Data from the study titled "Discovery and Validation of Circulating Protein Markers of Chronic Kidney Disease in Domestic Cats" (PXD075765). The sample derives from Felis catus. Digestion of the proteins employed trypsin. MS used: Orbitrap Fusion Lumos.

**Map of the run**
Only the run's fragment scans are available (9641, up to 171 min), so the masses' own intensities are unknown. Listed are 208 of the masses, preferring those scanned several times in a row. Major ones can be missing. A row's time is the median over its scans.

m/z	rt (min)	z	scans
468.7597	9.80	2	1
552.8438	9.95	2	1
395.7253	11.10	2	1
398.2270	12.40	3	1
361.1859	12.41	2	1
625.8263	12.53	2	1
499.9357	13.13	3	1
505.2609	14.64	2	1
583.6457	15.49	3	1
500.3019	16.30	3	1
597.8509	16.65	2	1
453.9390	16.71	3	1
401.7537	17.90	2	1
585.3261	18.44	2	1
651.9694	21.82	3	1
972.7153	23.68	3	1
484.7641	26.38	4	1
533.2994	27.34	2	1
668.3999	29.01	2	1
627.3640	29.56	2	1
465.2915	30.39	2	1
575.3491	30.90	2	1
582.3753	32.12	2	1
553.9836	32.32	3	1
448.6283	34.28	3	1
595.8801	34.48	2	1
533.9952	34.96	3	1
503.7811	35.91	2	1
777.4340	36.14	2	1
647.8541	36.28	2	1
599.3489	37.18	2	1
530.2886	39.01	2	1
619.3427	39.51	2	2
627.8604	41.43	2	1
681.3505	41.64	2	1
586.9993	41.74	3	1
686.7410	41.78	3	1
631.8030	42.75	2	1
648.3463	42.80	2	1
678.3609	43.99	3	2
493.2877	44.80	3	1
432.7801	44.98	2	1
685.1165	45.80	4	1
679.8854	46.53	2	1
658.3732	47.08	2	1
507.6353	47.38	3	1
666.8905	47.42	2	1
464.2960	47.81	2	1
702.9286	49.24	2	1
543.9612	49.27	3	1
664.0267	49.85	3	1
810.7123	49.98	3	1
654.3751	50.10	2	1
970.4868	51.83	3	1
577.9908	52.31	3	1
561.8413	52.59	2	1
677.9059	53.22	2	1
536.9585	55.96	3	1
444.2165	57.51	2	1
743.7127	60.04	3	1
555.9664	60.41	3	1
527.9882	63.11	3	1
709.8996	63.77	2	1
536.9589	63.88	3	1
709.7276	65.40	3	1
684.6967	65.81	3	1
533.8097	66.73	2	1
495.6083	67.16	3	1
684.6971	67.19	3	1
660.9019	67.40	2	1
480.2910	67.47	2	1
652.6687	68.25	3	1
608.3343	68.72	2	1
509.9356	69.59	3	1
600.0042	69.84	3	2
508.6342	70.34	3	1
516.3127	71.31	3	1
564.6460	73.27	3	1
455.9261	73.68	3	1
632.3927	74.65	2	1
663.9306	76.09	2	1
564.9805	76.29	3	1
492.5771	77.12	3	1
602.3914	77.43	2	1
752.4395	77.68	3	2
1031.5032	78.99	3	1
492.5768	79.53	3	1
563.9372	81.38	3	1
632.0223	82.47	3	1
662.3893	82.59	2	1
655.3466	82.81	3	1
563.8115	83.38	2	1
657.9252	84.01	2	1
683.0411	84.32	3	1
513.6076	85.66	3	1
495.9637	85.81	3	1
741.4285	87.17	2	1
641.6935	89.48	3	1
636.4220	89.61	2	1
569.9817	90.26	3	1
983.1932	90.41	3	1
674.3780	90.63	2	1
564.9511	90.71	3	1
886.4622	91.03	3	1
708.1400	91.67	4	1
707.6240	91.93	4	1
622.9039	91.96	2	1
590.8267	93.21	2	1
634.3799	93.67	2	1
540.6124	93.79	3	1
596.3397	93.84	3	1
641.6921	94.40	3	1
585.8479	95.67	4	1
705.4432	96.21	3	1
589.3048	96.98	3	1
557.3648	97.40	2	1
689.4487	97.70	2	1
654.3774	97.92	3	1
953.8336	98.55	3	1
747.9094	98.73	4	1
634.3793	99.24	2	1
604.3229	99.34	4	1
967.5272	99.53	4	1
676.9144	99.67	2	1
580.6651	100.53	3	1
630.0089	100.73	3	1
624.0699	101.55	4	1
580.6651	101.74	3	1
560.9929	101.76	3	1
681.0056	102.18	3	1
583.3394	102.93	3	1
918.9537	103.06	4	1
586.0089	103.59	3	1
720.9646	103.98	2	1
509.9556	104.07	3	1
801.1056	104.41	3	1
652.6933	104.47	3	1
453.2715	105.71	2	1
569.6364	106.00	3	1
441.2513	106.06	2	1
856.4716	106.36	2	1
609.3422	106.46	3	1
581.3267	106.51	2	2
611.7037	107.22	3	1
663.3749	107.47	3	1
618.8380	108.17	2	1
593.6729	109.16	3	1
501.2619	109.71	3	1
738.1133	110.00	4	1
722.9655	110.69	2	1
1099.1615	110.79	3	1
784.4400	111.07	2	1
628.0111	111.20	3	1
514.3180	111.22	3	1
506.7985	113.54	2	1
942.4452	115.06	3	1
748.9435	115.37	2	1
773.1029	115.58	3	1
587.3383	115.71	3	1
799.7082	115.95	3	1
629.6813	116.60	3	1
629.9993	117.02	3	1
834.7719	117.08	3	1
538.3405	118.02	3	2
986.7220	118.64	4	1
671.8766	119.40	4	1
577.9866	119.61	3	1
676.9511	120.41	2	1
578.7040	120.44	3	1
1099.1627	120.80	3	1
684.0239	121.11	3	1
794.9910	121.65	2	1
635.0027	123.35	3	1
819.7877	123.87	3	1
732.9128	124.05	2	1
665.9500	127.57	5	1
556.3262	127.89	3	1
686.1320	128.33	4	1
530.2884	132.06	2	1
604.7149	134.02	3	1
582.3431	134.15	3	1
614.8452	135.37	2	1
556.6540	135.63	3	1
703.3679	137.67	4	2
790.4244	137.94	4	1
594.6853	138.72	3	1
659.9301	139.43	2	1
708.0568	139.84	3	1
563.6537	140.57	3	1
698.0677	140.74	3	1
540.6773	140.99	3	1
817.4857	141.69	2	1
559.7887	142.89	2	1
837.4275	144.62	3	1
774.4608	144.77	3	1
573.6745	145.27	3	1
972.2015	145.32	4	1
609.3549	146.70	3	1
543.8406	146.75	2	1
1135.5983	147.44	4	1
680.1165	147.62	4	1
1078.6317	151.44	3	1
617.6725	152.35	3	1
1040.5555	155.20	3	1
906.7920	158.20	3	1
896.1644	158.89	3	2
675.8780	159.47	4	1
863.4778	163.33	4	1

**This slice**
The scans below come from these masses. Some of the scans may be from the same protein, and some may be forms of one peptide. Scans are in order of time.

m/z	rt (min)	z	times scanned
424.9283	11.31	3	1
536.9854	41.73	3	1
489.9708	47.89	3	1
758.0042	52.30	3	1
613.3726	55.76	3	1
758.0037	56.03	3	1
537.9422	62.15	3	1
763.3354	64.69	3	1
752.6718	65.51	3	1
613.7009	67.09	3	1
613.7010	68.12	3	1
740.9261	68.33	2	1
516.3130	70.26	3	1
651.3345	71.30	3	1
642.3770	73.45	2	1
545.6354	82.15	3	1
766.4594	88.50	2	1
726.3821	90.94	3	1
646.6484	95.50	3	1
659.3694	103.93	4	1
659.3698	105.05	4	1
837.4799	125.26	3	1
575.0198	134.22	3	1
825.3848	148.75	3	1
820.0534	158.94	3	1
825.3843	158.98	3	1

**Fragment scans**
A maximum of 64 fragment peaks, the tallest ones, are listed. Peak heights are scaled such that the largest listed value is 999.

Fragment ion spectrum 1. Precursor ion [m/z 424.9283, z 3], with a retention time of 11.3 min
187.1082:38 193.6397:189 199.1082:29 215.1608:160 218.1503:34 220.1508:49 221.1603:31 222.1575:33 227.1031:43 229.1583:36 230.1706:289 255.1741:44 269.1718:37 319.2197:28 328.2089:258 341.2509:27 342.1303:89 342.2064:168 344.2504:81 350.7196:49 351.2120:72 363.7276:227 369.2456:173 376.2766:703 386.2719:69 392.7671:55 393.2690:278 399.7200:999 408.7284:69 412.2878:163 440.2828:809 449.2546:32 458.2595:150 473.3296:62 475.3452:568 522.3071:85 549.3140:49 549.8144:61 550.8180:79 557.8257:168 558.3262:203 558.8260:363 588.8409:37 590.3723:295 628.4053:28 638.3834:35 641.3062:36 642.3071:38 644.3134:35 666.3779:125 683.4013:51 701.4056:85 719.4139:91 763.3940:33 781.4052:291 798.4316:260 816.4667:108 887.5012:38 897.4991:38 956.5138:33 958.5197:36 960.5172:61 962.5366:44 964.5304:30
Explained peaks:
y1 +K[TMT6plex]	376.2766
y2 +V	475.3452
y3 +D	590.3723
y4 +E	719.4139
y5 +P	816.4667
y6 +A	887.5012
b1 +[TMT6plex]-R	386.2719
b1++	193.6397
b2++ +A	229.1583
b4 +PE	683.4013
b4++	342.2064
b5 +D	798.4316
b5++	399.7200
b6 +V	897.4991
b6++	449.2546
y4-H2O	701.4056
b2-NH3	440.2828
b2-H2O++	220.1508
b3-NH3++	269.1718
b4-NH3	666.3779
b5-NH3	781.4052
int PE-CO	199.1082
int PE	227.1031
int PED	342.1303
whole tag	230.1706
Possible sequences: {"[TMT6plex]-RAPEDVK[TMT6plex]": "very strong"}
From: Complement C3 (C3, A0ABI8ASK7)

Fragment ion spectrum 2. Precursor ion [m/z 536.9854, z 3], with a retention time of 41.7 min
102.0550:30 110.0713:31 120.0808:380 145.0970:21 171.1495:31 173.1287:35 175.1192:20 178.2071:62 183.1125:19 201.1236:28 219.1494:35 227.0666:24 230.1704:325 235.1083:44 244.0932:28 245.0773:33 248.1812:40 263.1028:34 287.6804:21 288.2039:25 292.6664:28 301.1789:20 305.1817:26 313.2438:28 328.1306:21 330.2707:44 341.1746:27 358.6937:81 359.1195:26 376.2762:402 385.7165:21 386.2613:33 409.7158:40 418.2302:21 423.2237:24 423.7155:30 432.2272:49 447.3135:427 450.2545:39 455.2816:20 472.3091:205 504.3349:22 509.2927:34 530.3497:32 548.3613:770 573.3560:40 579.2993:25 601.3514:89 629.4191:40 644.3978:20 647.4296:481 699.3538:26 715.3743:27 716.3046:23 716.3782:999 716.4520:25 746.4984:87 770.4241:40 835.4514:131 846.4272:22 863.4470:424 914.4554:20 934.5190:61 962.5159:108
Explained peaks:
y1 +K[TMT6plex]	376.2762
y2 +A	447.3135
y3 +T	548.3613
y4 +V	647.4296
y5 +V	746.4984
b2 +K[TMT6plex]N	472.3091
b3 +E	601.3514
b3++	301.1789
b4 +D	716.3782
b4++	358.6937
b5 +F	863.4470
b5++	432.2272
b6 +V	962.5159
y3-H2O	530.3497
y4-H2O	629.4191
b2-NH3	455.2816
b3-NH3++	292.6664
b4-NH3	699.3538
b5-NH3	846.4272
b5-H2O++	423.2237
b5-NH3++	423.7155
a1	330.2707
a3	573.3560
a5	835.4514
a6	934.5190
int VT-CO	173.1287
int VT-H2O	183.1125
int VT	201.1236
int ED-H2O	227.0666
int DF-CO	235.1083
int NE	244.0932
int ED	245.0773
int DF	263.1028
int NED	359.1195
Imm-E	102.0550
Imm-F	120.0808
whole tag	230.1704
Possible sequences: {"K[TMT6plex]NEDFVVTAK[TMT6plex]": "moderate", "[TMT6plex]-KNEDFVVTAK[TMT6plex]": "very weak"}
The peaks do not settle the modification site.
From: Complement C3 (C3, A0ABI8ASK7)

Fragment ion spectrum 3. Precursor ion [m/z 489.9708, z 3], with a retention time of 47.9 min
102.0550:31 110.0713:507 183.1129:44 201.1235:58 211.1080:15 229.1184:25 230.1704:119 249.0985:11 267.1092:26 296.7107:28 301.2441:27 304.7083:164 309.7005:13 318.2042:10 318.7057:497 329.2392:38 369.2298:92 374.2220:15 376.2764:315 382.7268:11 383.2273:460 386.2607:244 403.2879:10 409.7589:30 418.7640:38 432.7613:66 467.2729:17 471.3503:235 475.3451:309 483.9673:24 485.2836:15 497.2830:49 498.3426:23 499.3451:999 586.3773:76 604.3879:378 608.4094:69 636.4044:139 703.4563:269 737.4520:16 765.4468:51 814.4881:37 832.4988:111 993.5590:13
Explained peaks:
y1 +K[TMT6plex]	376.2764
y2 +V	475.3451
y3 +E	604.3879
y4 +V	703.4563
y5 +E	832.4988
y6++ +H	485.2836
b1 +[TMT6plex]-V	329.2392
b2 +G	386.2607
b3 +L	499.3451
b4 +H	636.4044
b4++	318.7057
b5 +E	765.4468
b5++	383.2273
b6++ +V	432.7613
b7 +E	993.5590
b7++	497.2830
y3-H2O	586.3773
y5-H2O	814.4881
b4-H2O++	309.7005
b5-H2O++	374.2220
a1	301.2441
a3	471.3503
a4	608.4094
a5	737.4520
parent-H2O+++	483.9673
int EV-CO	201.1235
int EV-H2O	211.1080
int EV	229.1184
int HE-H2O	249.0985
int HE	267.1092
Imm-E	102.0550
Imm-H	110.0713
whole tag	230.1704
Possible sequences: {"[TMT6plex]-VGLHEVEVK[TMT6plex]": "very strong"}
From: Complement C3 (C3, A0ABI8ASK7)

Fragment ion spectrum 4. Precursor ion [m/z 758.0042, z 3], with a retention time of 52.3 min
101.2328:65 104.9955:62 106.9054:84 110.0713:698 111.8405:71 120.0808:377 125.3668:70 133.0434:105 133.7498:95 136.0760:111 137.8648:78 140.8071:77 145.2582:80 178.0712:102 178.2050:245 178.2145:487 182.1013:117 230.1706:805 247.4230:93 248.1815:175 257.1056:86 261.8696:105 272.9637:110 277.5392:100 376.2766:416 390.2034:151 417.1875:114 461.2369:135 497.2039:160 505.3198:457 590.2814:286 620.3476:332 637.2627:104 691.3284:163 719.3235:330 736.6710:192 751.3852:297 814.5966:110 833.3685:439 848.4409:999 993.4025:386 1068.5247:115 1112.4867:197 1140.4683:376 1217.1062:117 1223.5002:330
Explained peaks:
y1 +K[TMT6plex]	376.2766
y2 +E	505.3198
y3 +D	620.3476
y4 +M	751.3852
y5 +P	848.4409
b1 +[TMT6plex]-C[Carbamidomethyl]	390.2034
b2 +A	461.2369
b3 +E	590.2814
b4 +E	719.3235
b5 +N	833.3685
b6 +C[Carbamidomethyl]	993.4025
b7 +F	1140.4683
b8-CH4SO	1223.5002
a4	691.3284
parent-CH4SO+++	736.6710
Imm-H	110.0713
Imm-F	120.0808
Imm-C(cam)	133.0434
whole tag	230.1706
Possible sequences: {"[TMT6plex]-C[Carbamidomethyl]AEENC[Carbamidomethyl]FM[Oxidation]HPMDEK[TMT6plex]": "very strong"}
From: Complement C3 (C3, A0ABI8ASK7)

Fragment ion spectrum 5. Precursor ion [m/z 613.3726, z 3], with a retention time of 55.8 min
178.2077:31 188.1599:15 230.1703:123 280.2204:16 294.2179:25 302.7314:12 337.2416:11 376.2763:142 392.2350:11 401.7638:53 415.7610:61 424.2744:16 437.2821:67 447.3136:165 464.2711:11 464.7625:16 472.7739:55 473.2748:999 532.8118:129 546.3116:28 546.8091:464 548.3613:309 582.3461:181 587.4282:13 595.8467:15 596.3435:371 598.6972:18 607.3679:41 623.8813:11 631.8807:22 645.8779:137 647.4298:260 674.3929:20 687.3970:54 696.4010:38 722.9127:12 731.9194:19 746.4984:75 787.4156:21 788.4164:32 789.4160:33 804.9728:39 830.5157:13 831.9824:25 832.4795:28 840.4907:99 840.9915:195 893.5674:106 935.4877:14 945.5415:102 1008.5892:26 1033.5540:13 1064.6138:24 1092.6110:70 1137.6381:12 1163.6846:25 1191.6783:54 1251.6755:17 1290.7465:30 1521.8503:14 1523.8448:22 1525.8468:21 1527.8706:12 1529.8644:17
Explained peaks:
y1 +K[TMT6plex]	376.2763
y2 +A	447.3136
y3 +T	548.3613
y4 +V	647.4298
y5 +V	746.4984
y6 +F	893.5674
y7 +D	1008.5892
y8 +E	1137.6381
y9 +N	1251.6755
b1 +[TMT6plex]-K[TMT6plex]	587.4282
b1++	294.2179
b3 +NE	830.5157
b3++	415.7610
b4 +D	945.5415
b4++	473.2748
b5 +F	1092.6110
b5++	546.8091
b6 +V	1191.6783
b6++	596.3435
b7 +V	1290.7465
b7++	645.8779
b8++ +T	696.4010
b9++ +A	731.9194
b4-H2O++	464.2711
b4-NH3++	464.7625
b8-H2O++	687.3970
b9-H2O++	722.9127
a5	1064.6138
a6	1163.6846
parent-H2O+++	607.3679
whole tag	230.1703
Possible sequences: {"[TMT6plex]-K[TMT6plex]NEDFVVTAK[TMT6plex]": "very strong"}
From: Complement C3 (C3, A0ABI8ASK7)

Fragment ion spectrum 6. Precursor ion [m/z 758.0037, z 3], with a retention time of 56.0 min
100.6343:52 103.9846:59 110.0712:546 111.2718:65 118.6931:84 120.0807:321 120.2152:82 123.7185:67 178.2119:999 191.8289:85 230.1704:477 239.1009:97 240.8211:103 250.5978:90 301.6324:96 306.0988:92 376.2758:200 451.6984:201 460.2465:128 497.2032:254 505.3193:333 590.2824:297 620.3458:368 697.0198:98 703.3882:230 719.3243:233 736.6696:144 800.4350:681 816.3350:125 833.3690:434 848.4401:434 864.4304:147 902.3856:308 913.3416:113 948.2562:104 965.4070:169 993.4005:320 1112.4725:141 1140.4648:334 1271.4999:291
Same precursor as scan 4, but 4 min later. A modification may sit on another residue here, which would move the fragments between the two sites. Shared peaks include that scan's b3, b4, b5, b6, b7, y1, y2 and y3.
Explained peaks:
y1 +K[TMT6plex]	376.2758
y2 +E	505.3193
y3 +D	620.3458
y5 +PM[Oxidation]	864.4304
b3 +[TMT6plex]-C[Carbamidomethyl]AE	590.2824
b4 +E	719.3243
b5 +N	833.3690
b6 +C[Carbamidomethyl]	993.4005
b7 +F	1140.4648
b8 +M	1271.4999
y4-CH4SO	703.3882
y5-CH4SO	800.4350
b5-NH3	816.3350
a6	965.4070
a7	1112.4725
parent-CH4SO+++	736.6696
Imm-H	110.0712
Imm-F	120.0807
whole tag	230.1704
Possible sequences: {"[TMT6plex]-C[Carbamidomethyl]AEENC[Carbamidomethyl]FMHPM[Oxidation]DEK[TMT6plex]": "weak", "[TMT6plex]-C[Carbamidomethyl]AEENC[Carbamidomethyl]FM[Oxidation]HPMDEK[TMT6plex]": "weak"}
The peaks do not settle the modification site.
From: Complement C3 (C3, A0ABI8ASK7)

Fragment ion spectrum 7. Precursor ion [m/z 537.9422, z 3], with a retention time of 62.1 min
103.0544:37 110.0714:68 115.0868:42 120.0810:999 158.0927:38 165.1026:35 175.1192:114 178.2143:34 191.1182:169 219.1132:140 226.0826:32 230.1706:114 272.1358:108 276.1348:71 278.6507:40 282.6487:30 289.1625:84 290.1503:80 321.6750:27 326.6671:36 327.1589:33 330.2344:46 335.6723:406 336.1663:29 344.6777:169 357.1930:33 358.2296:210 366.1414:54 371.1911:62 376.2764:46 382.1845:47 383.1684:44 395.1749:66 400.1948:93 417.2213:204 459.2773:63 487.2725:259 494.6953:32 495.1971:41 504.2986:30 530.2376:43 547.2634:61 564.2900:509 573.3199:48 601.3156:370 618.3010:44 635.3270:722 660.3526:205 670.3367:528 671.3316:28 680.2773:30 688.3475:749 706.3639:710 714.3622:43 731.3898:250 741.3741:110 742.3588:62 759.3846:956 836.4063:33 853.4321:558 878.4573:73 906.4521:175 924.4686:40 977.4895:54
Explained peaks:
y1 +R	175.1192
y2 +N	289.1625
y3 +Q	417.2213
y4 +F	564.2900
y4++	282.6487
y5 +A	635.3270
y6 +A	706.3639
y7 +F	853.4321
y8 +A	924.4686
b1 +[TMT6plex]-Q	358.2296
b2 +E	487.2725
b3 +N	601.3156
b4 +S	688.3475
b5 +A	759.3846
b6 +F	906.4521
b7 +A	977.4895
y1-NH3	158.0927
y2-NH3	272.1358
y3-NH3	400.1948
y4-NH3	547.2634
y5-NH3	618.3010
y7-NH3	836.4063
b4-H2O	670.3367
b5-H2O	741.3741
b5-NH3	742.3588
a1	330.2344
a2	459.2773
a3	573.3199
a4	660.3526
a5	731.3898
a6	878.4573
int AF-CO	191.1182
int AF	219.1132
int FQ	276.1348
int AFA	290.1503
Imm-F	120.0810
whole tag	230.1706
Possible sequences: {"[TMT6plex]-QENSAFAAFQNR": "very strong"}
From: Complement C3 (C3, A0ABI8ASK7)

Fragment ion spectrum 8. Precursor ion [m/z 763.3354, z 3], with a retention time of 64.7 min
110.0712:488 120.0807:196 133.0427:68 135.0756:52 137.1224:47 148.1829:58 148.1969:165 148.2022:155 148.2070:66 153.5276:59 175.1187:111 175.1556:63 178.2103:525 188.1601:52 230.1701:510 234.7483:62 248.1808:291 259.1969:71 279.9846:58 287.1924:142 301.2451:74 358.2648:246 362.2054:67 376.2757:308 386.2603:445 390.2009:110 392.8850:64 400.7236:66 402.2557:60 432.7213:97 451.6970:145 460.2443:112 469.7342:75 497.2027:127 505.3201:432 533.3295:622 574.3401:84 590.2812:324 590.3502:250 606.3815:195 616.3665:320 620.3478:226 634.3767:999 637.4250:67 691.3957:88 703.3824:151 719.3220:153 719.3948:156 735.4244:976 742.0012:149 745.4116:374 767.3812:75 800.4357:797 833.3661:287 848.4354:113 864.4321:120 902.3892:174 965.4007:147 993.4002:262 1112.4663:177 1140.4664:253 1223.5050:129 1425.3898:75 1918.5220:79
Compared with scan 4, the neutral mass is about 15.99 Da heavier. Shared peaks include that scan's b3, b4, b5, b6, b7, y1, y2 and y3. Shifted by that mass: that scan's y4 to 767.3812, y5 to 864.4321.
Explained peaks:
y1 +K[TMT6plex]	376.2757
y2 +E	505.3201
y3 +D	620.3478
y4 +M[Oxidation]	767.3812
y5 +P	864.4321
y5++	432.7213
b1 +[TMT6plex]-C[Carbamidomethyl]	390.2009
b3 +AE	590.2812
b4 +E	719.3220
b5 +N	833.3661
b6 +C[Carbamidomethyl]	993.4002
b7 +F	1140.4664
y1-H2O	358.2648
y4-CH4SO	703.3824
y5-CH4SO	800.4357
y5-CH4SO++	400.7236
b8-CH4SO	1223.5050
a1	362.2054
a6	965.4007
a7	1112.4663
parent-CH4SO+++	742.0012
Imm-H	110.0712
Imm-F	120.0807
Imm-C(cam)	133.0427
whole tag	230.1701
Possible sequences: {"[TMT6plex]-C[Carbamidomethyl]AEENC[Carbamidomethyl]FM[Oxidation]HPM[Oxidation]DEK[TMT6plex]": "very strong"}
From: Complement C3 (C3, A0ABI8ASK7)

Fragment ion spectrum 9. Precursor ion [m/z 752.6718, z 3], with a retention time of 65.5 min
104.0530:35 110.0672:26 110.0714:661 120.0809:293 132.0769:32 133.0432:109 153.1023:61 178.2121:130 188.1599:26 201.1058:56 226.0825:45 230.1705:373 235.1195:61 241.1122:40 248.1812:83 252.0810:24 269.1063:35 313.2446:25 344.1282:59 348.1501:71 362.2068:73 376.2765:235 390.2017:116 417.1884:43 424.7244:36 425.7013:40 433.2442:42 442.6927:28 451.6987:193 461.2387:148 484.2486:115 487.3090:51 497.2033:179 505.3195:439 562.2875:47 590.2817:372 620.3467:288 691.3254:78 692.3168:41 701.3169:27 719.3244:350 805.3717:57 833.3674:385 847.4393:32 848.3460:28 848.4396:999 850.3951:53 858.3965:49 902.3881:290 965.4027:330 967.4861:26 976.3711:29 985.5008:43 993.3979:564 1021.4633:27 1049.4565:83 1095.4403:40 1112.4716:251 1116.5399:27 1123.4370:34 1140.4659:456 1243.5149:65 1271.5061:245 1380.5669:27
Relative to scan 4, the neutral mass is about 16.00 Da lighter. Shared peaks include that scan's b4, b5, b6, b7, y1, y2, y3 and y5.
Explained peaks:
y1 +K[TMT6plex]	376.2765
y2 +E	505.3195
y3 +D	620.3467
y5 +PM	848.4396
y5++	424.7244
y6 +H	985.5008
y7 +M	1116.5399
b1 +[TMT6plex]-C[Carbamidomethyl]	390.2017
b2 +A	461.2387
b3 +E	590.2817
b4 +E	719.3244
b5 +N	833.3674
b6 +C[Carbamidomethyl]	993.3979
b7 +F	1140.4659
b8 +M	1271.5061
y2-H2O	487.3090
y6-H2O	967.4861
y6-H2O++	484.2486
b4-H2O	701.3169
b6-NH3	976.3711
b7-NH3	1123.4370
a1	362.2068
a2	433.2442
a3	562.2875
a4	691.3254
a5	805.3717
a6	965.4027
a7	1112.4716
a8	1243.5149
int HP	235.1195
int MH-CO	241.1122
int MH	269.1063
int PMD	344.1282
int MHPM	497.2033
Imm-M	104.0530
Imm-H	110.0714
Imm-F	120.0809
Imm-C(cam)	133.0432
whole tag	230.1705
Possible sequences: {"[TMT6plex]-C[Carbamidomethyl]AEENC[Carbamidomethyl]FMHPMDEK[TMT6plex]": "very strong"}
From: Complement C3 (C3, A0ABI8ASK7)

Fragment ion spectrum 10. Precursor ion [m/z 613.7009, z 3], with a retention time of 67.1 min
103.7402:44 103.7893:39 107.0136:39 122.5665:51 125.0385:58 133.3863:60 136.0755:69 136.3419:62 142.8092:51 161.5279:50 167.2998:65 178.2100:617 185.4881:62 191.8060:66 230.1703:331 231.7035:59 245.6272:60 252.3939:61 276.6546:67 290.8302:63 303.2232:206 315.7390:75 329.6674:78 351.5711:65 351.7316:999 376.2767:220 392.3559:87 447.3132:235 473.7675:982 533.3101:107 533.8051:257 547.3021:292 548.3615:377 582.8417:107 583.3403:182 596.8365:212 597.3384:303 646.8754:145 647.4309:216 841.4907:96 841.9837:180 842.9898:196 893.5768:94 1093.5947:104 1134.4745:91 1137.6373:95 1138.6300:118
Against scan 5, the neutral mass is about 0.98 Da heavier. Recurring here: that scan's y1, y2, y3, y4, y6 and y8. Shifted by that mass, divided by the ion's charge: that scan's b4++ to 473.7675, b5 to 1093.5947, b5++ to 547.3021, b6++ to 596.8365.
Explained peaks:
y1 +K[TMT6plex]	376.2767
y2 +A	447.3132
y3 +T	548.3615
y4 +V	647.4309
y6 +FV	893.5768
y8 +ED	1137.6373
b2++ +[TMT6plex]-K[TMT6plex]N[Deamidated]	351.7316
b4++ +ED	473.7675
b5 +F	1093.5947
b5++	547.3021
b6++ +V	596.8365
whole tag	230.1703
b6++ 13C	597.3384
Possible sequences: {"[TMT6plex]-K[TMT6plex]N[Deamidated]EDFVVTAK[TMT6plex]": "very strong"}
From: Complement C3 (C3, A0ABI8ASK7)

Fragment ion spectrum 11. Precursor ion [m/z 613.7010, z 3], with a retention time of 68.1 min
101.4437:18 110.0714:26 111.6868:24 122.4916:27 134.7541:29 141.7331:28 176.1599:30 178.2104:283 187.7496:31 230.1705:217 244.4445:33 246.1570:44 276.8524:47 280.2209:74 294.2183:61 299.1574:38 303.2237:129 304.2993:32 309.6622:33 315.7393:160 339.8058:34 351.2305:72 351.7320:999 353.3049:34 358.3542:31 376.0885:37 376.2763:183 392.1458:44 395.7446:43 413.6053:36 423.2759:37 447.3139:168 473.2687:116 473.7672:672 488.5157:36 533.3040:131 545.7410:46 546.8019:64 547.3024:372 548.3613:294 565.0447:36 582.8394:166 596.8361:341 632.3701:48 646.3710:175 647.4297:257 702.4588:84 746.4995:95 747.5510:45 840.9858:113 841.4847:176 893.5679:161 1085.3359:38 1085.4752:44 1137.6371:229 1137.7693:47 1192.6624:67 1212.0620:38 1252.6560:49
The same precursor as scan 10. Shared peaks include that scan's b5++, b6++, y1, y2, y3, y4, y6 and y8.
Explained peaks:
y1 +K[TMT6plex]	376.2763
y2 +A	447.3139
y3 +T	548.3613
y4 +V	647.4297
y5 +V	746.4995
y6 +F	893.5679
y8 +ED	1137.6371
y9 +N[Deamidated]	1252.6560
b1++ +[TMT6plex]-K[TMT6plex]	294.2183
b2 +N[Deamidated]	702.4588
b2++	351.7320
b4++ +ED	473.7672
b5++ +F	547.3024
b6 +V	1192.6624
b6++	596.8361
b7++ +V	646.3710
int EDF	392.1458
whole tag	230.1705
Possible sequences: {"[TMT6plex]-K[TMT6plex]N[Deamidated]EDFVVTAK[TMT6plex]": "very strong"}
From: Complement C3 (C3, A0ABI8ASK7)

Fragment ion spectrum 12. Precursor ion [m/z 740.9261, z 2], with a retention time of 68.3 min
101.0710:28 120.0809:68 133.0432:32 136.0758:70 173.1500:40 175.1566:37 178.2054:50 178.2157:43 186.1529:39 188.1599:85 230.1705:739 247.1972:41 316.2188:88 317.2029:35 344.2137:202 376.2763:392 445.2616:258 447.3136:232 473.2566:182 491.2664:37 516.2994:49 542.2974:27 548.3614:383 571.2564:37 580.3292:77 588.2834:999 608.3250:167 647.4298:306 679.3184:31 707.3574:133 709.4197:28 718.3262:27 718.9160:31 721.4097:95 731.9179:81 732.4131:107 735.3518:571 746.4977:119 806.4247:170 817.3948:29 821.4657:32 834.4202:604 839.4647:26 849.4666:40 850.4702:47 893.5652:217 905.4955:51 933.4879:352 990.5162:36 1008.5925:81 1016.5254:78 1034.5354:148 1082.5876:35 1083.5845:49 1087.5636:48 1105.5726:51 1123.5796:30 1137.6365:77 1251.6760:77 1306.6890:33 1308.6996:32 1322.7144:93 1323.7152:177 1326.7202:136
Against scan 5, this peptide measures about 357.26 Da lighter. Recurring here: scan 5's y1, y2, y3, y4, y5, y6, y7 and y8. Moved by the same mass: that scan's b3 to 473.2566 (b2 here), b4 to 588.2834 (b3 here), b5 to 735.3518 (b4 here), b6 to 834.4202 (b5 here), b7 to 933.4879 (b6 here).
Explained peaks:
y1 +K[TMT6plex]	376.2763
y2 +A	447.3136
y3 +T	548.3614
y4 +V	647.4298
y5 +V	746.4977
y6 +F	893.5652
y7 +D	1008.5925
y8 +E	1137.6365
b1 +[TMT6plex]-N	344.2137
b2 +E	473.2566
b3 +D	588.2834
b4 +F	735.3518
b5 +V	834.4202
b6 +V	933.4879
b7 +T	1034.5354
b8 +A	1105.5726
b3-NH3	571.2564
b4-NH3	718.3262
b5-NH3	817.3948
b7-H2O	1016.5254
b8-H2O	1087.5636
a1	316.2188
a2	445.2616
a4	707.3574
a5	806.4247
a6	905.4955
parent-H2O++	731.9179
parent-NH3++	732.4131
Imm-F	120.0809
whole tag	230.1705
Possible sequences: {"[TMT6plex]-NEDFVVTAK[TMT6plex]": "very strong"}
From: Complement C3 (C3, A0ABI8ASK7)

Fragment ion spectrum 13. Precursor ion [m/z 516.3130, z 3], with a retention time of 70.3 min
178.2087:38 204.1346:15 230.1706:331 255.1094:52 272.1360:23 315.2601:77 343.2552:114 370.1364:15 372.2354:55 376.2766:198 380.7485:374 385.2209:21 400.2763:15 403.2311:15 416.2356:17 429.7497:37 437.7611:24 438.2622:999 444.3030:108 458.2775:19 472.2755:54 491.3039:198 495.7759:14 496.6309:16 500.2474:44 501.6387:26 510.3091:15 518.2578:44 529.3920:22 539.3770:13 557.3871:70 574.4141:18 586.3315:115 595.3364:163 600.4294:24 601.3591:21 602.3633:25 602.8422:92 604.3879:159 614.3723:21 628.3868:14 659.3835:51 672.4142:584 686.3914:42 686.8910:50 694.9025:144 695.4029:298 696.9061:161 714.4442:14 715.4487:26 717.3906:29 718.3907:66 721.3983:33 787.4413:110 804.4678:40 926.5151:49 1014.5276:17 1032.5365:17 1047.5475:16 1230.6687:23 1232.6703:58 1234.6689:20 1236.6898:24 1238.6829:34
Explained peaks:
y1 +K[TMT6plex]	376.2766
y2 +D	491.3039
y3 +L	604.3879
y4++ +R	380.7485
y5++ +D	438.2622
y6++ +D	495.7759
y8++ +TL	602.8422
b1 +[TMT6plex]-I	343.2552
b2 +T	444.3030
b3 +L	557.3871
b4 +D	672.4142
b5 +D	787.4413
b6++ +R	472.2755
b8++ +LD	586.3315
y4-NH3++	372.2354
y5-NH3++	429.7497
b3-H2O	539.3770
b6-NH3	926.5151
a1	315.2601
a3	529.3920
parent-H2O+++	510.3091
int DR	272.1360
int DRL	385.2209
int LDDR	500.2474
whole tag	230.1706
Possible sequences: {"[TMT6plex]-ITLDDRLDK[TMT6plex]": "very strong"}
From: Complement C3 (C3, A0ABI8ASK7)

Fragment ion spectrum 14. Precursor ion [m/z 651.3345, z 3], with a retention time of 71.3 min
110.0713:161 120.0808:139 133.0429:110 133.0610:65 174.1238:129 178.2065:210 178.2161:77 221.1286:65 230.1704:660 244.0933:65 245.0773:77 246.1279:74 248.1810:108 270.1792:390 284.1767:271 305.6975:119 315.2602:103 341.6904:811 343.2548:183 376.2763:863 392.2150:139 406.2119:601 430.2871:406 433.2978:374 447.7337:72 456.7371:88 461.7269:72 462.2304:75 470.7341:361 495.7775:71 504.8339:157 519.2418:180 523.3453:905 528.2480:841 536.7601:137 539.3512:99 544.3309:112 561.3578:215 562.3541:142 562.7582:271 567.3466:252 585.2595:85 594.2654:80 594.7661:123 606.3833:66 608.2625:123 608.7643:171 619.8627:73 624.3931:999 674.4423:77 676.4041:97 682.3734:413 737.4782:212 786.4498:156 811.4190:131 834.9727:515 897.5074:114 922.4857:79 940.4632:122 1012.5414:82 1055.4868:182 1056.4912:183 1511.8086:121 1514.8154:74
Explained peaks:
y1 +K[TMT6plex]	376.2763
y2 +F	523.3453
y3 +T	624.3931
y4 +L	737.4782
y5 +C[Carbamidomethyl]	897.5074
y6 +D	1012.5414
b1 +[TMT6plex]-I	343.2548
b2 +S	430.2871
b3 +H	567.3466
b3++	284.1767
b4 +D	682.3734
b4++	341.6904
b5 +Q[Deamidated]	811.4190
b5++	406.2119
b6 +E	940.4632
b6++	470.7341
b7 +D	1055.4868
b7++	528.2480
b8++ +C[Carbamidomethyl]	608.2625
y3-H2O	606.3833
b6-H2O++	461.7269
b7-H2O++	519.2418
a1	315.2602
a3	539.3512
int DQ[Deamidated]	245.0773
Imm-H	110.0713
Imm-F	120.0808
Imm-C(cam)	133.0429
whole tag	230.1704
b6-H2O++ 13C	462.2304
b8++ 13C	608.7643
b7 13C	1056.4912
Possible sequences: {"[TMT6plex]-ISHDQ[Deamidated]EDC[Carbamidomethyl]LTFK[TMT6plex]": "very strong"}
From: Complement C3 (C3, A0ABI8ASK7)

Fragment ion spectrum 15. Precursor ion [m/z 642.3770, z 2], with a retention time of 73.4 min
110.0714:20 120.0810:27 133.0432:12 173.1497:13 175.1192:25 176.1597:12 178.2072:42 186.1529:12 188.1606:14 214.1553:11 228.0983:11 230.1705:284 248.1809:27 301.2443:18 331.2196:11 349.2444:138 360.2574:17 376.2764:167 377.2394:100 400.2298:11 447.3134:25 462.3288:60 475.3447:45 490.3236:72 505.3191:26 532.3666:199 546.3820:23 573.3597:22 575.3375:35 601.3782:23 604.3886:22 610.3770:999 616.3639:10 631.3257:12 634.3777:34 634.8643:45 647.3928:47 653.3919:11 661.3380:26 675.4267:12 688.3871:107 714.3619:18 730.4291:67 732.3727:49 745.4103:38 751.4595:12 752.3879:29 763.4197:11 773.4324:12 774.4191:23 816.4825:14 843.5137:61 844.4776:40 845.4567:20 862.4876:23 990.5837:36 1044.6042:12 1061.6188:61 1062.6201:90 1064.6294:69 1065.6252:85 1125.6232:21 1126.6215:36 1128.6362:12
Explained peaks:
y1 +K[TMT6plex]	376.2764
y2 +V	475.3447
y3 +G	532.3666
y4 +D	647.3928
b1 +[TMT6plex]-F	377.2394
b2 +I	490.3236
b4 +M[Oxidation]D	752.3879
y5-CH4SO	730.4291
y6-CH4SO	843.5137
b3-CH4SO	573.3597
b4-CH4SO	688.3871
b5-CH4SO	745.4103
b6-CH4SO	844.4776
a1	349.2444
a2	462.3288
parent-CH4SO++	610.3770
Imm-F	120.0810
whole tag	230.1705
Possible sequences: {"[TMT6plex]-FIM[Oxidation]DGVK[TMT6plex]": "very strong"}
From: Complement C3 (C3, A0ABI8ASK7)

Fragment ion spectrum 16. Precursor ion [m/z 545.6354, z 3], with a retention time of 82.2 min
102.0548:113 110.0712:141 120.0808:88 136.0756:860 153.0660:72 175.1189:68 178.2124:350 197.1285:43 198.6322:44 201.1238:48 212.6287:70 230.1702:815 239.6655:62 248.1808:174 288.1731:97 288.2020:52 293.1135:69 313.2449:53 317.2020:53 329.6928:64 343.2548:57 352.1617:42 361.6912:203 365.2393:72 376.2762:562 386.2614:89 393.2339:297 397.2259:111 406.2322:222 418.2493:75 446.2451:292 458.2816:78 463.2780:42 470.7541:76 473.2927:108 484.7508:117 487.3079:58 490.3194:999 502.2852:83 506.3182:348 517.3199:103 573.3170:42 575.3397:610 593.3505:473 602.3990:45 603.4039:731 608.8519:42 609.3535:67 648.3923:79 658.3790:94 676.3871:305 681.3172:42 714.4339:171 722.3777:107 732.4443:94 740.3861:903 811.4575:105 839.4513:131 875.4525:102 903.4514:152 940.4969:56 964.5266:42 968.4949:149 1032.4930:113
Explained peaks:
y1 +K[TMT6plex]	376.2762
y2 +N	490.3194
y3 +L	603.4039
y4 +E	732.4443
b1 +[TMT6plex]-Y	393.2339
b2 +I	506.3182
b3 +S	593.3505
b4 +M[Oxidation]	740.3861
b5 +Y	903.4514
b6 +E	1032.4930
y2-NH3	473.2927
y4-H2O	714.4339
b3-H2O	575.3397
b4-CH4SO	676.3871
b4-H2O	722.3777
b5-CH4SO	839.4513
b6-CH4SO	968.4949
a1	365.2393
a5	875.4525
int IS	201.1238
int YE	293.1135
Imm-E	102.0548
Imm-Y	136.0756
whole tag	230.1702
Possible sequences: {"[TMT6plex]-YISM[Oxidation]YELNK[TMT6plex]": "very strong"}
From: Complement C3 (C3, A0ABI8ASK7)

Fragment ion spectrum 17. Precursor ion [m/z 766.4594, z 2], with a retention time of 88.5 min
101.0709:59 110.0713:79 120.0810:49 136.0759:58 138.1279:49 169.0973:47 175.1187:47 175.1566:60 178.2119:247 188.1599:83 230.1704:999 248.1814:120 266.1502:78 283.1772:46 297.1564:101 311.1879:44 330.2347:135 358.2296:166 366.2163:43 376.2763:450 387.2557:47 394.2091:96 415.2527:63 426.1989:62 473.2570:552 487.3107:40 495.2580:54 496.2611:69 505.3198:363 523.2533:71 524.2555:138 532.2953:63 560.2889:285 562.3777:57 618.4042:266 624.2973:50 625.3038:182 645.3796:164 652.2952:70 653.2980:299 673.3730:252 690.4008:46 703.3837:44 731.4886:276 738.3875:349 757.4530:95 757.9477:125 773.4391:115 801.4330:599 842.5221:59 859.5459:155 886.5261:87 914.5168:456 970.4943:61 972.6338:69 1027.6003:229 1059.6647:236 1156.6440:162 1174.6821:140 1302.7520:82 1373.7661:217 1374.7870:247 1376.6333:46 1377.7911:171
Explained peaks:
y1 +K[TMT6plex]	376.2763
y2 +E	505.3198
y3 +I	618.4042
y4 +L	731.4886
y5 +Q	859.5459
y6 +L	972.6338
y7 +S	1059.6647
y8 +D	1174.6821
b1 +[TMT6plex]-Q	358.2296
b2 +D	473.2570
b3 +S	560.2889
b4 +L	673.3730
b5 +Q	801.4330
b6 +L	914.5168
b7 +I	1027.6003
b8 +E	1156.6440
y2-H2O	487.3107
y5-NH3	842.5221
a1	330.2347
a3	532.2953
a4	645.3796
a5	773.4391
a6	886.5261
parent-H2O++	757.4530
parent-NH3++	757.9477
Imm-Q	101.0709
whole tag	230.1704
Possible sequences: {"[TMT6plex]-QDSLQLIEK[TMT6plex]": "very strong"}
From: Complement C3 (C3, A0ABI8ASK7)

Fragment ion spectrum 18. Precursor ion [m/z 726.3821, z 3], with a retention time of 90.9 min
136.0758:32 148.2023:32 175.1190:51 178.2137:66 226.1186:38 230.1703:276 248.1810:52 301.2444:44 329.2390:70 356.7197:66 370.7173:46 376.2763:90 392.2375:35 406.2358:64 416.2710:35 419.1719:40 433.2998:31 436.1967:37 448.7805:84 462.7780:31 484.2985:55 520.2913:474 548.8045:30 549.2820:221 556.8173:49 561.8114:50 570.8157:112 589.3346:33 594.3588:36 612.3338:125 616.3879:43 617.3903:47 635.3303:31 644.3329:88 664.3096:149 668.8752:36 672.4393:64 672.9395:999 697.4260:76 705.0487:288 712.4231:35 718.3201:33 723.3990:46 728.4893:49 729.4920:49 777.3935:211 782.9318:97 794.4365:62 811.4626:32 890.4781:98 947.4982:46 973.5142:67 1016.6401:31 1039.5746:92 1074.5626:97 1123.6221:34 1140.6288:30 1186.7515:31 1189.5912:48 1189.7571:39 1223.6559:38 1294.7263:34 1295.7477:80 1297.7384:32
Explained peaks:
y1 +R	175.1190
y3 +C[Carbamidomethyl]T	436.1967
y4 +I	549.2820
y5 +D	664.3096
y6 +L	777.3935
y7 +I	890.4781
b4++	370.7173
b5 +A	811.4626
b5++	406.2358
b6++ +L	462.7780
b7 +D	1039.5746
b7++	520.2913
b8 +T	1140.6288
b8++	570.8157
b9++ +M[Oxidation]	644.3329
y3-NH3	419.1719
y8-CH4SO	973.5142
y9-CH4SO	1074.5626
y10-CH4SO	1189.5912
b3-NH3	594.3588
b4-NH3	723.3990
b5-NH3	794.4365
b8-H2O++	561.8114
b9-CH4SO	1223.6559
b9-H2O++	635.3303
parent-CH4SO+++	705.0487
whole tag	230.1703
Possible sequences: {"[TMT6plex]-RPQEALDTM[Oxidation]ILDIC[Carbamidomethyl]TR": "very strong"}
From: Complement C3 (C3, A0ABI8ASK7)

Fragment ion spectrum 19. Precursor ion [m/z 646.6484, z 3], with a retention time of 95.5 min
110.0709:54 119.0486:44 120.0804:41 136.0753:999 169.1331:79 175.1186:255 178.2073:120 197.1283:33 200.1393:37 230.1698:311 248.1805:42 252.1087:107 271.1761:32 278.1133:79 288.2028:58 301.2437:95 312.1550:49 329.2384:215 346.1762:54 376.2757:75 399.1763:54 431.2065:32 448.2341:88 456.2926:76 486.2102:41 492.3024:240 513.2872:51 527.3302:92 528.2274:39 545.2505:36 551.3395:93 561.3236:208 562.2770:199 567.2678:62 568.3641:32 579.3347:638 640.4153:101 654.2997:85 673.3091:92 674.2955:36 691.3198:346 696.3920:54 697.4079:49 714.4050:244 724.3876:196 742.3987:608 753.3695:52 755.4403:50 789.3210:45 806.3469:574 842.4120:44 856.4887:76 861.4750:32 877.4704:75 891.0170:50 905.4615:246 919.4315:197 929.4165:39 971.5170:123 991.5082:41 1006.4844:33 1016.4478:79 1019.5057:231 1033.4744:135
Explained peaks:
y1 +R	175.1186
y2 +I	288.2028
y3 +C[Carbamidomethyl]	448.2341
y4 +N	562.2770
y5 +E	691.3198
y6 +D	806.3469
y7 +L	919.4315
y8 +N	1033.4744
b1 +[TMT6plex]-V	329.2384
b2 +Y	492.3024
b3 +S	579.3347
b4 +Y	742.3987
b5 +Y	905.4615
b6 +N	1019.5057
y2-NH3	271.1761
y3-NH3	431.2065
y4-NH3	545.2505
y5-H2O	673.3091
y5-NH3	674.2955
y6-NH3	789.3210
y8-NH3	1016.4478
b3-H2O	561.3236
b4-H2O	724.3876
a1	301.2437
a3	551.3395
a4	714.4050
a5	877.4704
a6	991.5082
int YN	278.1133
Imm-Y	136.0753
whole tag	230.1698
Possible sequences: {"[TMT6plex]-VYSYYNLDENC[Carbamidomethyl]IR": "very strong"}
From: Complement C3 (C3, A0ABI8ASK7)

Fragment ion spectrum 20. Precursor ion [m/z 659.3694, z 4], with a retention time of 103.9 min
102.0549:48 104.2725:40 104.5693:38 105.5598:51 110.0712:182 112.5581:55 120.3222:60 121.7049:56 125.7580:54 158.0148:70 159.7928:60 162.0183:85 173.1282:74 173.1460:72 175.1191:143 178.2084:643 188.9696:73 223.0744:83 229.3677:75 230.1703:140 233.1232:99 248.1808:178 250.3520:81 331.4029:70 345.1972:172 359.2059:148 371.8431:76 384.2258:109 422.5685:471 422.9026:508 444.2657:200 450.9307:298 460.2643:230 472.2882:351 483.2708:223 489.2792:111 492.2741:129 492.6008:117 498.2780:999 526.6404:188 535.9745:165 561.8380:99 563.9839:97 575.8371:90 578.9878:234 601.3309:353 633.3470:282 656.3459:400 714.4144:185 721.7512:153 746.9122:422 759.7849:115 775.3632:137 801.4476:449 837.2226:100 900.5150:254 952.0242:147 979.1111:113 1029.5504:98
Explained peaks:
y1 +R	175.1191
y3 +PS	359.2059
y4 +L	472.2882
y5 +E	601.3309
y6 +I	714.4144
y7 +S	801.4476
y8 +V	900.5150
y9 +E	1029.5504
b1 +[TMT6plex]-D	345.1972
b2 +V	444.2657
b4 +PD	656.3459
b6++ +HK[TMT6plex]	575.8371
b6+++	384.2258
b7++ +D	633.3470
b7+++	422.5685
b8+++ +L	460.2643
b9++ +N	746.9122
b9+++	498.2780
b10+++ +L	535.9745
b11+++ +E	578.9878
b13-H2O++	952.0242
Imm-E	102.0549
Imm-H	110.0712
whole tag	230.1703
b7+++ 13C	422.9026
Possible sequences: {"[TMT6plex]-DVPDHK[TMT6plex]DLNLEVSIELPSR": "very strong"}
From: Complement C3 (C3, A0ABI8ASK7)

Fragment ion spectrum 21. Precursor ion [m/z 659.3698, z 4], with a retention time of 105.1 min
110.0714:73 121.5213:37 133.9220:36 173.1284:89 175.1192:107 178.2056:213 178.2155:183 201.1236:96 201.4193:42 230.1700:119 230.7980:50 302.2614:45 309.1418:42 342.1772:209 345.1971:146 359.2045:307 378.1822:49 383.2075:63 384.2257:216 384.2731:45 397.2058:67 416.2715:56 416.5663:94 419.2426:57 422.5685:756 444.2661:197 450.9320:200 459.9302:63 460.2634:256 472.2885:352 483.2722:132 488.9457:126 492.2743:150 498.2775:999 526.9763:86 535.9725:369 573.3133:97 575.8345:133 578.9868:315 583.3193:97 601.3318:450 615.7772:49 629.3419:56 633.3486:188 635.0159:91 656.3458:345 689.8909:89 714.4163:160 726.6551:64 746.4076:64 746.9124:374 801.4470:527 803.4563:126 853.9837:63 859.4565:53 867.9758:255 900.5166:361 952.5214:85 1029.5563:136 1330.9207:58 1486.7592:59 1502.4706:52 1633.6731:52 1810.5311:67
The same precursor as scan 20. Recurring here: scan 20's y1, y3, y4, y5, y6, y7, y8 and y9.
Explained peaks:
y1 +R	175.1192
y3 +PS	359.2045
y4 +L	472.2885
y5 +E	601.3318
y6 +I	714.4163
y7 +S	801.4470
y8 +V	900.5166
y9 +E	1029.5563
b1 +[TMT6plex]-D	345.1971
b2 +V	444.2661
b4 +PD	656.3458
b5++ +H	397.2058
b6++ +K[TMT6plex]	575.8345
b6+++	384.2257
b7++ +D	633.3486
b7+++	422.5685
b8++ +L	689.8909
b8+++	460.2634
b9++ +N	746.9124
b9+++	498.2775
b10++ +L	803.4563
b10+++	535.9725
b11++ +E	867.9758
b11+++	578.9868
y3-NH3	342.1772
y5-H2O	583.3193
b11-NH3++	859.4565
b13-NH3++	952.5214
a2	416.2715
int SI-CO	173.1284
int SI	201.1236
Imm-H	110.0714
whole tag	230.1700
Possible sequences: {"[TMT6plex]-DVPDHK[TMT6plex]DLNLEVSIELPSR": "very strong"}
From: Complement C3 (C3, A0ABI8ASK7)

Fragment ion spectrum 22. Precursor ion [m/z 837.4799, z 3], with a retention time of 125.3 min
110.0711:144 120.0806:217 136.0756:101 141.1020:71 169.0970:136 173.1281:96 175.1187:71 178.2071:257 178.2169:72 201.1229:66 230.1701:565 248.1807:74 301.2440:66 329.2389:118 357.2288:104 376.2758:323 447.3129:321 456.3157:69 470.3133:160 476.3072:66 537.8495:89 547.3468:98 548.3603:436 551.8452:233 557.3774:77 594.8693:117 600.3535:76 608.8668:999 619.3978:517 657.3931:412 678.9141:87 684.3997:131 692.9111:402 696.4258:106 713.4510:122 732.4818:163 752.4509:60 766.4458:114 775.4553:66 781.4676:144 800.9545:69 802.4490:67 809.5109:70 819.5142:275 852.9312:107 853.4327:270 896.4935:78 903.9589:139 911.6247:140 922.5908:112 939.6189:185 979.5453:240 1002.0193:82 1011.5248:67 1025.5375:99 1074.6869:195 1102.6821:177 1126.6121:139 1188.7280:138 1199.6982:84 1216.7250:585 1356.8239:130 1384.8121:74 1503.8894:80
Explained peaks:
y1 +K[TMT6plex]	376.2758
y2 +A	447.3129
y3 +T	548.3603
y4 +A	619.3978
y5 +L	732.4818
y6 +S	819.5142
y7 +C[Carbamidomethyl]	979.5453
y8 +F	1126.6121
b1 +[TMT6plex]-V	329.2389
b4 +RVE	713.4510
b4++	357.2288
b6 +LL	939.6189
b6++	470.3133
b7 +Y	1102.6821
b7++	551.8452
b8 +N	1216.7250
b8++	608.8668
b9++ +P	657.3931
b10 +A	1384.8121
b10++	692.9111
b11++ +F	766.4458
b4-NH3	696.4258
b5-NH3	809.5109
b6-NH3	922.5908
b8-NH3	1199.6982
b8-NH3++	600.3535
b10-NH3++	684.3997
a1	301.2440
a6	911.6247
a7	1074.6869
a8	1188.7280
a10	1356.8239
int PA-CO	141.1020
int PA	169.0970
int SL-CO	173.1281
int SL	201.1229
Imm-F	120.0806
Imm-Y	136.0756
whole tag	230.1701
Possible sequences: {"[TMT6plex]-VRVELLYNPAFC[Carbamidomethyl]SLATAK[TMT6plex]": "very strong"}
From: Complement C3 (C3, A0ABI8ASK7)

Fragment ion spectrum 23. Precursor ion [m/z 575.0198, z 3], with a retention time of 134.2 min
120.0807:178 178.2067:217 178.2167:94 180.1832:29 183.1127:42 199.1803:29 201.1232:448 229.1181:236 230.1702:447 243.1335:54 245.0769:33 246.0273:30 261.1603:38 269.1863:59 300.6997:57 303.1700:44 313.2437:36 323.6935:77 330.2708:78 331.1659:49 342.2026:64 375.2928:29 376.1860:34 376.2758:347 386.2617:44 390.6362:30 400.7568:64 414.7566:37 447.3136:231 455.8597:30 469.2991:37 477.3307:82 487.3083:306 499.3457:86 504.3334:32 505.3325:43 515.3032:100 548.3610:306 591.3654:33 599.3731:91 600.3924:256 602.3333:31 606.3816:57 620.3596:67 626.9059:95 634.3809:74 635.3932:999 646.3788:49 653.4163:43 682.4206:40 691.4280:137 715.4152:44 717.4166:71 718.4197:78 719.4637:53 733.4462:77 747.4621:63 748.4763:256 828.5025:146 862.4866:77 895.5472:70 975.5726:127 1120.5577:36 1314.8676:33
Explained peaks:
y1 +K[TMT6plex]	376.2758
y2 +A	447.3136
y3 +T	548.3610
y4 +S	635.3932
y5 +L	748.4763
y6 +F	895.5472
y7++ +K[TMT6plex]	626.9059
y8++ +E	691.4280
b2 +DL	229.1181
b3 +L	342.2026
b5 +EK[TMT6plex]	828.5025
b5++	414.7566
b6 +F	975.5726
y8-H2O++	682.4206
a2	201.1232
int LE	243.1335
int FL	261.1603
int EK[TMT6plex]-H2O	469.2991
int EK[TMT6plex]	487.3083
int K[TMT6plex]F	505.3325
int LEK[TMT6plex]	600.3924
int EK[TMT6plex]F	634.3809
int LEK[TMT6plex]F	747.4621
Imm-F	120.0807
whole tag	230.1702
Possible sequences: {"DLLEK[TMT6plex]FLSTAK[TMT6plex]": "very strong"}
From: Complement C3 (C3, A0ABI8ASK7)

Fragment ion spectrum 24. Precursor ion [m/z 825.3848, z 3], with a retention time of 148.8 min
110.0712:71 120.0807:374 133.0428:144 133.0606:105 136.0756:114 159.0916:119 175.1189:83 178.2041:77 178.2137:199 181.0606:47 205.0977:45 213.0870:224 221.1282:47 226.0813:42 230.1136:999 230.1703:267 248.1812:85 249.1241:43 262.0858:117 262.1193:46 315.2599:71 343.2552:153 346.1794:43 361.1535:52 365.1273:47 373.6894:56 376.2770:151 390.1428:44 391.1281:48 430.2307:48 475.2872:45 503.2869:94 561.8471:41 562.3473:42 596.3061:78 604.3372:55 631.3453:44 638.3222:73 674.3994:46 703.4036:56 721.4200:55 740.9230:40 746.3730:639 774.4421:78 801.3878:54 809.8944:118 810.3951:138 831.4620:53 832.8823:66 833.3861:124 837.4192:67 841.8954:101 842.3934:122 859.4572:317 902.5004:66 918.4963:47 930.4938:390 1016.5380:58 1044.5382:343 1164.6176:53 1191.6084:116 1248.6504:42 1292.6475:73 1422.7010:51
Explained peaks:
y1 +N	133.0606
y2 +P	230.1136
y3 +C[Carbamidomethyl]	390.1428
b1 +[TMT6plex]-L	343.2552
b2 +C[Carbamidomethyl]	503.2869
b3 +Q	631.3453
b4 +D	746.3730
b5 +L	859.4572
b6 +A	930.4938
b7 +N	1044.5382
b8 +F	1191.6084
b9 +T	1292.6475
y2-NH3	213.0870
a1	315.2599
a2	475.2872
a5	831.4620
a6	902.5004
a7	1016.5380
int FG	205.0977
int FT-CO	221.1282
int FT	249.1241
int NM[Oxidation]	262.0858
int NF	262.1193
int M[Oxidation]VV	346.1794
int NM[Oxidation]V	361.1535
int FGC[Carbamidomethyl]	365.1273
int ENM[Oxidation]	391.1281
Imm-F	120.0807
Imm-C(cam)	133.0428
whole tag	230.1703
Possible sequences: {"[TMT6plex]-LC[Carbamidomethyl]QDLANFTENM[Oxidation]VVFGC[Carbamidomethyl]PN": "very strong"}
From: Complement C3 (C3, A0ABI8ASK7)

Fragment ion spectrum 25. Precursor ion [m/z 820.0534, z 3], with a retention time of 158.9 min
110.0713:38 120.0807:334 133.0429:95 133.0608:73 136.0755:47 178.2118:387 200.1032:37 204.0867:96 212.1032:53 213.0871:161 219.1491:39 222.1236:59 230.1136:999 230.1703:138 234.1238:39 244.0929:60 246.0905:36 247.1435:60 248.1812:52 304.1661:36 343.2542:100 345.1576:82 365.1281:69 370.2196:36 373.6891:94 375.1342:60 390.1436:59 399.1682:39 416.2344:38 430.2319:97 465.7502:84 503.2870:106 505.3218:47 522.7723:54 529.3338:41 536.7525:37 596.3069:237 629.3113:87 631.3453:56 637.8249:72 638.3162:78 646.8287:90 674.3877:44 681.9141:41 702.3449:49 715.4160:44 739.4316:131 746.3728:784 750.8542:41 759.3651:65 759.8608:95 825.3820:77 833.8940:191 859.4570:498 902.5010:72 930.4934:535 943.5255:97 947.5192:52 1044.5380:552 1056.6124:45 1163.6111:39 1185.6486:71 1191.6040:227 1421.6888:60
Against scan 24, the neutral mass is about 15.99 Da lighter. Shared peaks include scan 24's b4, b5, b6, b7, b8, y1, y2 and y3.
Explained peaks:
y1 +N	133.0608
y2 +P	230.1136
y3 +C[Carbamidomethyl]	390.1436
b1 +[TMT6plex]-L	343.2542
b2 +C[Carbamidomethyl]	503.2870
b3 +Q	631.3453
b4 +D	746.3728
b5 +L	859.4570
b6 +A	930.4934
b7 +N	1044.5380
b8 +F	1191.6040
b10 +TE	1421.6888
y2-H2O	212.1032
y2-NH3	213.0871
a6	902.5010
a8	1163.6111
int VF-CO	219.1491
int QD	244.0929
int NM	246.0905
int VF	247.1435
int VFG	304.1661
int NMV	345.1576
int FGC[Carbamidomethyl]	365.1281
int ENM	375.1342
Imm-F	120.0807
Imm-C(cam)	133.0429
whole tag	230.1703
Possible sequences: {"[TMT6plex]-LC[Carbamidomethyl]QDLANFTENMVVFGC[Carbamidomethyl]PN": "very strong"}
From: Complement C3 (C3, A0ABI8ASK7)

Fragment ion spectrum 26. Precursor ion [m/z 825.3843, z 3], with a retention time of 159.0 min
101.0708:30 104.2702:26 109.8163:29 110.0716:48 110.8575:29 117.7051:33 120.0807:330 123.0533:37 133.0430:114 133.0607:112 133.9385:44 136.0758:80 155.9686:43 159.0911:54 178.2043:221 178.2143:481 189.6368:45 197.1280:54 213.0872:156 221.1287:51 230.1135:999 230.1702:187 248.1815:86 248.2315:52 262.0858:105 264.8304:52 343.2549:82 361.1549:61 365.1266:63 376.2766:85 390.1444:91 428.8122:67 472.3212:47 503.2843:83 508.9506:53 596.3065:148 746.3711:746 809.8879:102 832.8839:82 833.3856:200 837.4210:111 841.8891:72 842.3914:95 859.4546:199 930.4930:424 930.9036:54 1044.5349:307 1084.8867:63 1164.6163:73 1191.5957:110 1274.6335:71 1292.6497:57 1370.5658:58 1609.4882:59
Same precursor as scan 24, but 10 min later. Recurring here: that scan's b5, b6, b7, b8, b9, y1, y2 and y3.
Explained peaks:
y1 +N	133.0607
y2 +P	230.1135
y3 +C[Carbamidomethyl]	390.1444
b1 +[TMT6plex]-L	343.2549
b2 +C[Carbamidomethyl]	503.2843
b4 +QD	746.3711
b5 +L	859.4546
b6 +A	930.4930
b7 +N	1044.5349
b8 +F	1191.5957
b9 +T	1292.6497
y2-NH3	213.0872
b9-H2O	1274.6335
int NM[Oxidation]	262.0858
int NM[Oxidation]V	361.1549
int FGC[Carbamidomethyl]	365.1266
Imm-Q	101.0708
Imm-F	120.0807
Imm-C(cam)	133.0430
whole tag	230.1702
Possible sequences: {"[TMT6plex]-LC[Carbamidomethyl]QDLANFTENM[Oxidation]VVFGC[Carbamidomethyl]PN": "very strong"}
From: Complement C3 (C3, A0ABI8ASK7)

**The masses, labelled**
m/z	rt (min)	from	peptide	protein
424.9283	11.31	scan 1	[TMT6plex]-RAPEDVK[TMT6plex]	Complement C3 (A0ABI8ASK7)
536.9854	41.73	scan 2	K[TMT6plex]NEDFVVTAK[TMT6plex] (site uncertain)	Complement C3 (A0ABI8ASK7)
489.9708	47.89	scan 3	[TMT6plex]-VGLHEVEVK[TMT6plex]	Complement C3 (A0ABI8ASK7)
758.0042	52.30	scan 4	[TMT6plex]-C[Carbamidomethyl]AEENC[Carbamidomethyl]FM[Oxidation]HPMDEK[TMT6plex]	Complement C3 (A0ABI8ASK7)
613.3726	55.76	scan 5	[TMT6plex]-K[TMT6plex]NEDFVVTAK[TMT6plex]	Complement C3 (A0ABI8ASK7)
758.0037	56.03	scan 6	[TMT6plex]-C[Carbamidomethyl]AEENC[Carbamidomethyl]FMHPM[Oxidation]DEK[TMT6plex] (site uncertain)	Complement C3 (A0ABI8ASK7)
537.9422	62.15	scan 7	[TMT6plex]-QENSAFAAFQNR	Complement C3 (A0ABI8ASK7)
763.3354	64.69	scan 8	[TMT6plex]-C[Carbamidomethyl]AEENC[Carbamidomethyl]FM[Oxidation]HPM[Oxidation]DEK[TMT6plex]	Complement C3 (A0ABI8ASK7)
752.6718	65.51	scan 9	[TMT6plex]-C[Carbamidomethyl]AEENC[Carbamidomethyl]FMHPMDEK[TMT6plex]	Complement C3 (A0ABI8ASK7)
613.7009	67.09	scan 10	[TMT6plex]-K[TMT6plex]N[Deamidated]EDFVVTAK[TMT6plex]	Complement C3 (A0ABI8ASK7)
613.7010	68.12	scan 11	[TMT6plex]-K[TMT6plex]N[Deamidated]EDFVVTAK[TMT6plex]	Complement C3 (A0ABI8ASK7)
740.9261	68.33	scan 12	[TMT6plex]-NEDFVVTAK[TMT6plex]	Complement C3 (A0ABI8ASK7)
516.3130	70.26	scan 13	[TMT6plex]-ITLDDRLDK[TMT6plex]	Complement C3 (A0ABI8ASK7)
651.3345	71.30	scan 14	[TMT6plex]-ISHDQ[Deamidated]EDC[Carbamidomethyl]LTFK[TMT6plex]	Complement C3 (A0ABI8ASK7)
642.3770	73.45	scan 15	[TMT6plex]-FIM[Oxidation]DGVK[TMT6plex]	Complement C3 (A0ABI8ASK7)
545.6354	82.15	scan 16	[TMT6plex]-YISM[Oxidation]YELNK[TMT6plex]	Complement C3 (A0ABI8ASK7)
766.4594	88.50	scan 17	[TMT6plex]-QDSLQLIEK[TMT6plex]	Complement C3 (A0ABI8ASK7)
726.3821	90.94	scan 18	[TMT6plex]-RPQEALDTM[Oxidation]ILDIC[Carbamidomethyl]TR	Complement C3 (A0ABI8ASK7)
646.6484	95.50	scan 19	[TMT6plex]-VYSYYNLDENC[Carbamidomethyl]IR	Complement C3 (A0ABI8ASK7)
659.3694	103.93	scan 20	[TMT6plex]-DVPDHK[TMT6plex]DLNLEVSIELPSR	Complement C3 (A0ABI8ASK7)
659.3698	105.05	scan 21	[TMT6plex]-DVPDHK[TMT6plex]DLNLEVSIELPSR	Complement C3 (A0ABI8ASK7)
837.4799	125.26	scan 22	[TMT6plex]-VRVELLYNPAFC[Carbamidomethyl]SLATAK[TMT6plex]	Complement C3 (A0ABI8ASK7)
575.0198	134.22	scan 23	DLLEK[TMT6plex]FLSTAK[TMT6plex]	Complement C3 (A0ABI8ASK7)
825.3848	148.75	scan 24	[TMT6plex]-LC[Carbamidomethyl]QDLANFTENM[Oxidation]VVFGC[Carbamidomethyl]PN	Complement C3 (A0ABI8ASK7)
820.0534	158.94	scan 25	[TMT6plex]-LC[Carbamidomethyl]QDLANFTENMVVFGC[Carbamidomethyl]PN	Complement C3 (A0ABI8ASK7)
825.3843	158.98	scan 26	[TMT6plex]-LC[Carbamidomethyl]QDLANFTENM[Oxidation]VVFGC[Carbamidomethyl]PN	Complement C3 (A0ABI8ASK7)

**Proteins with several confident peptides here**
- Scans 1, 2, 3, 4, 5, 6, 7, 8, 9, 10, 11, 12, 13, 14, 15, 16, 17, 18, 19, 20, 21, 22, 23, 24, 25 and 26: 17 peptides of Complement C3 (C3, A0ABI8ASK7). These scans cover residues 863-880, 906-914, 921-927, 1044-1052, 1062-1073, 1206-1216, 1363-1381, 1404-1413, 1447-1469, 1506-1514, 1529-1540, 1557-1569, 1591-1613 and 1723-1741 of its 1741 residues.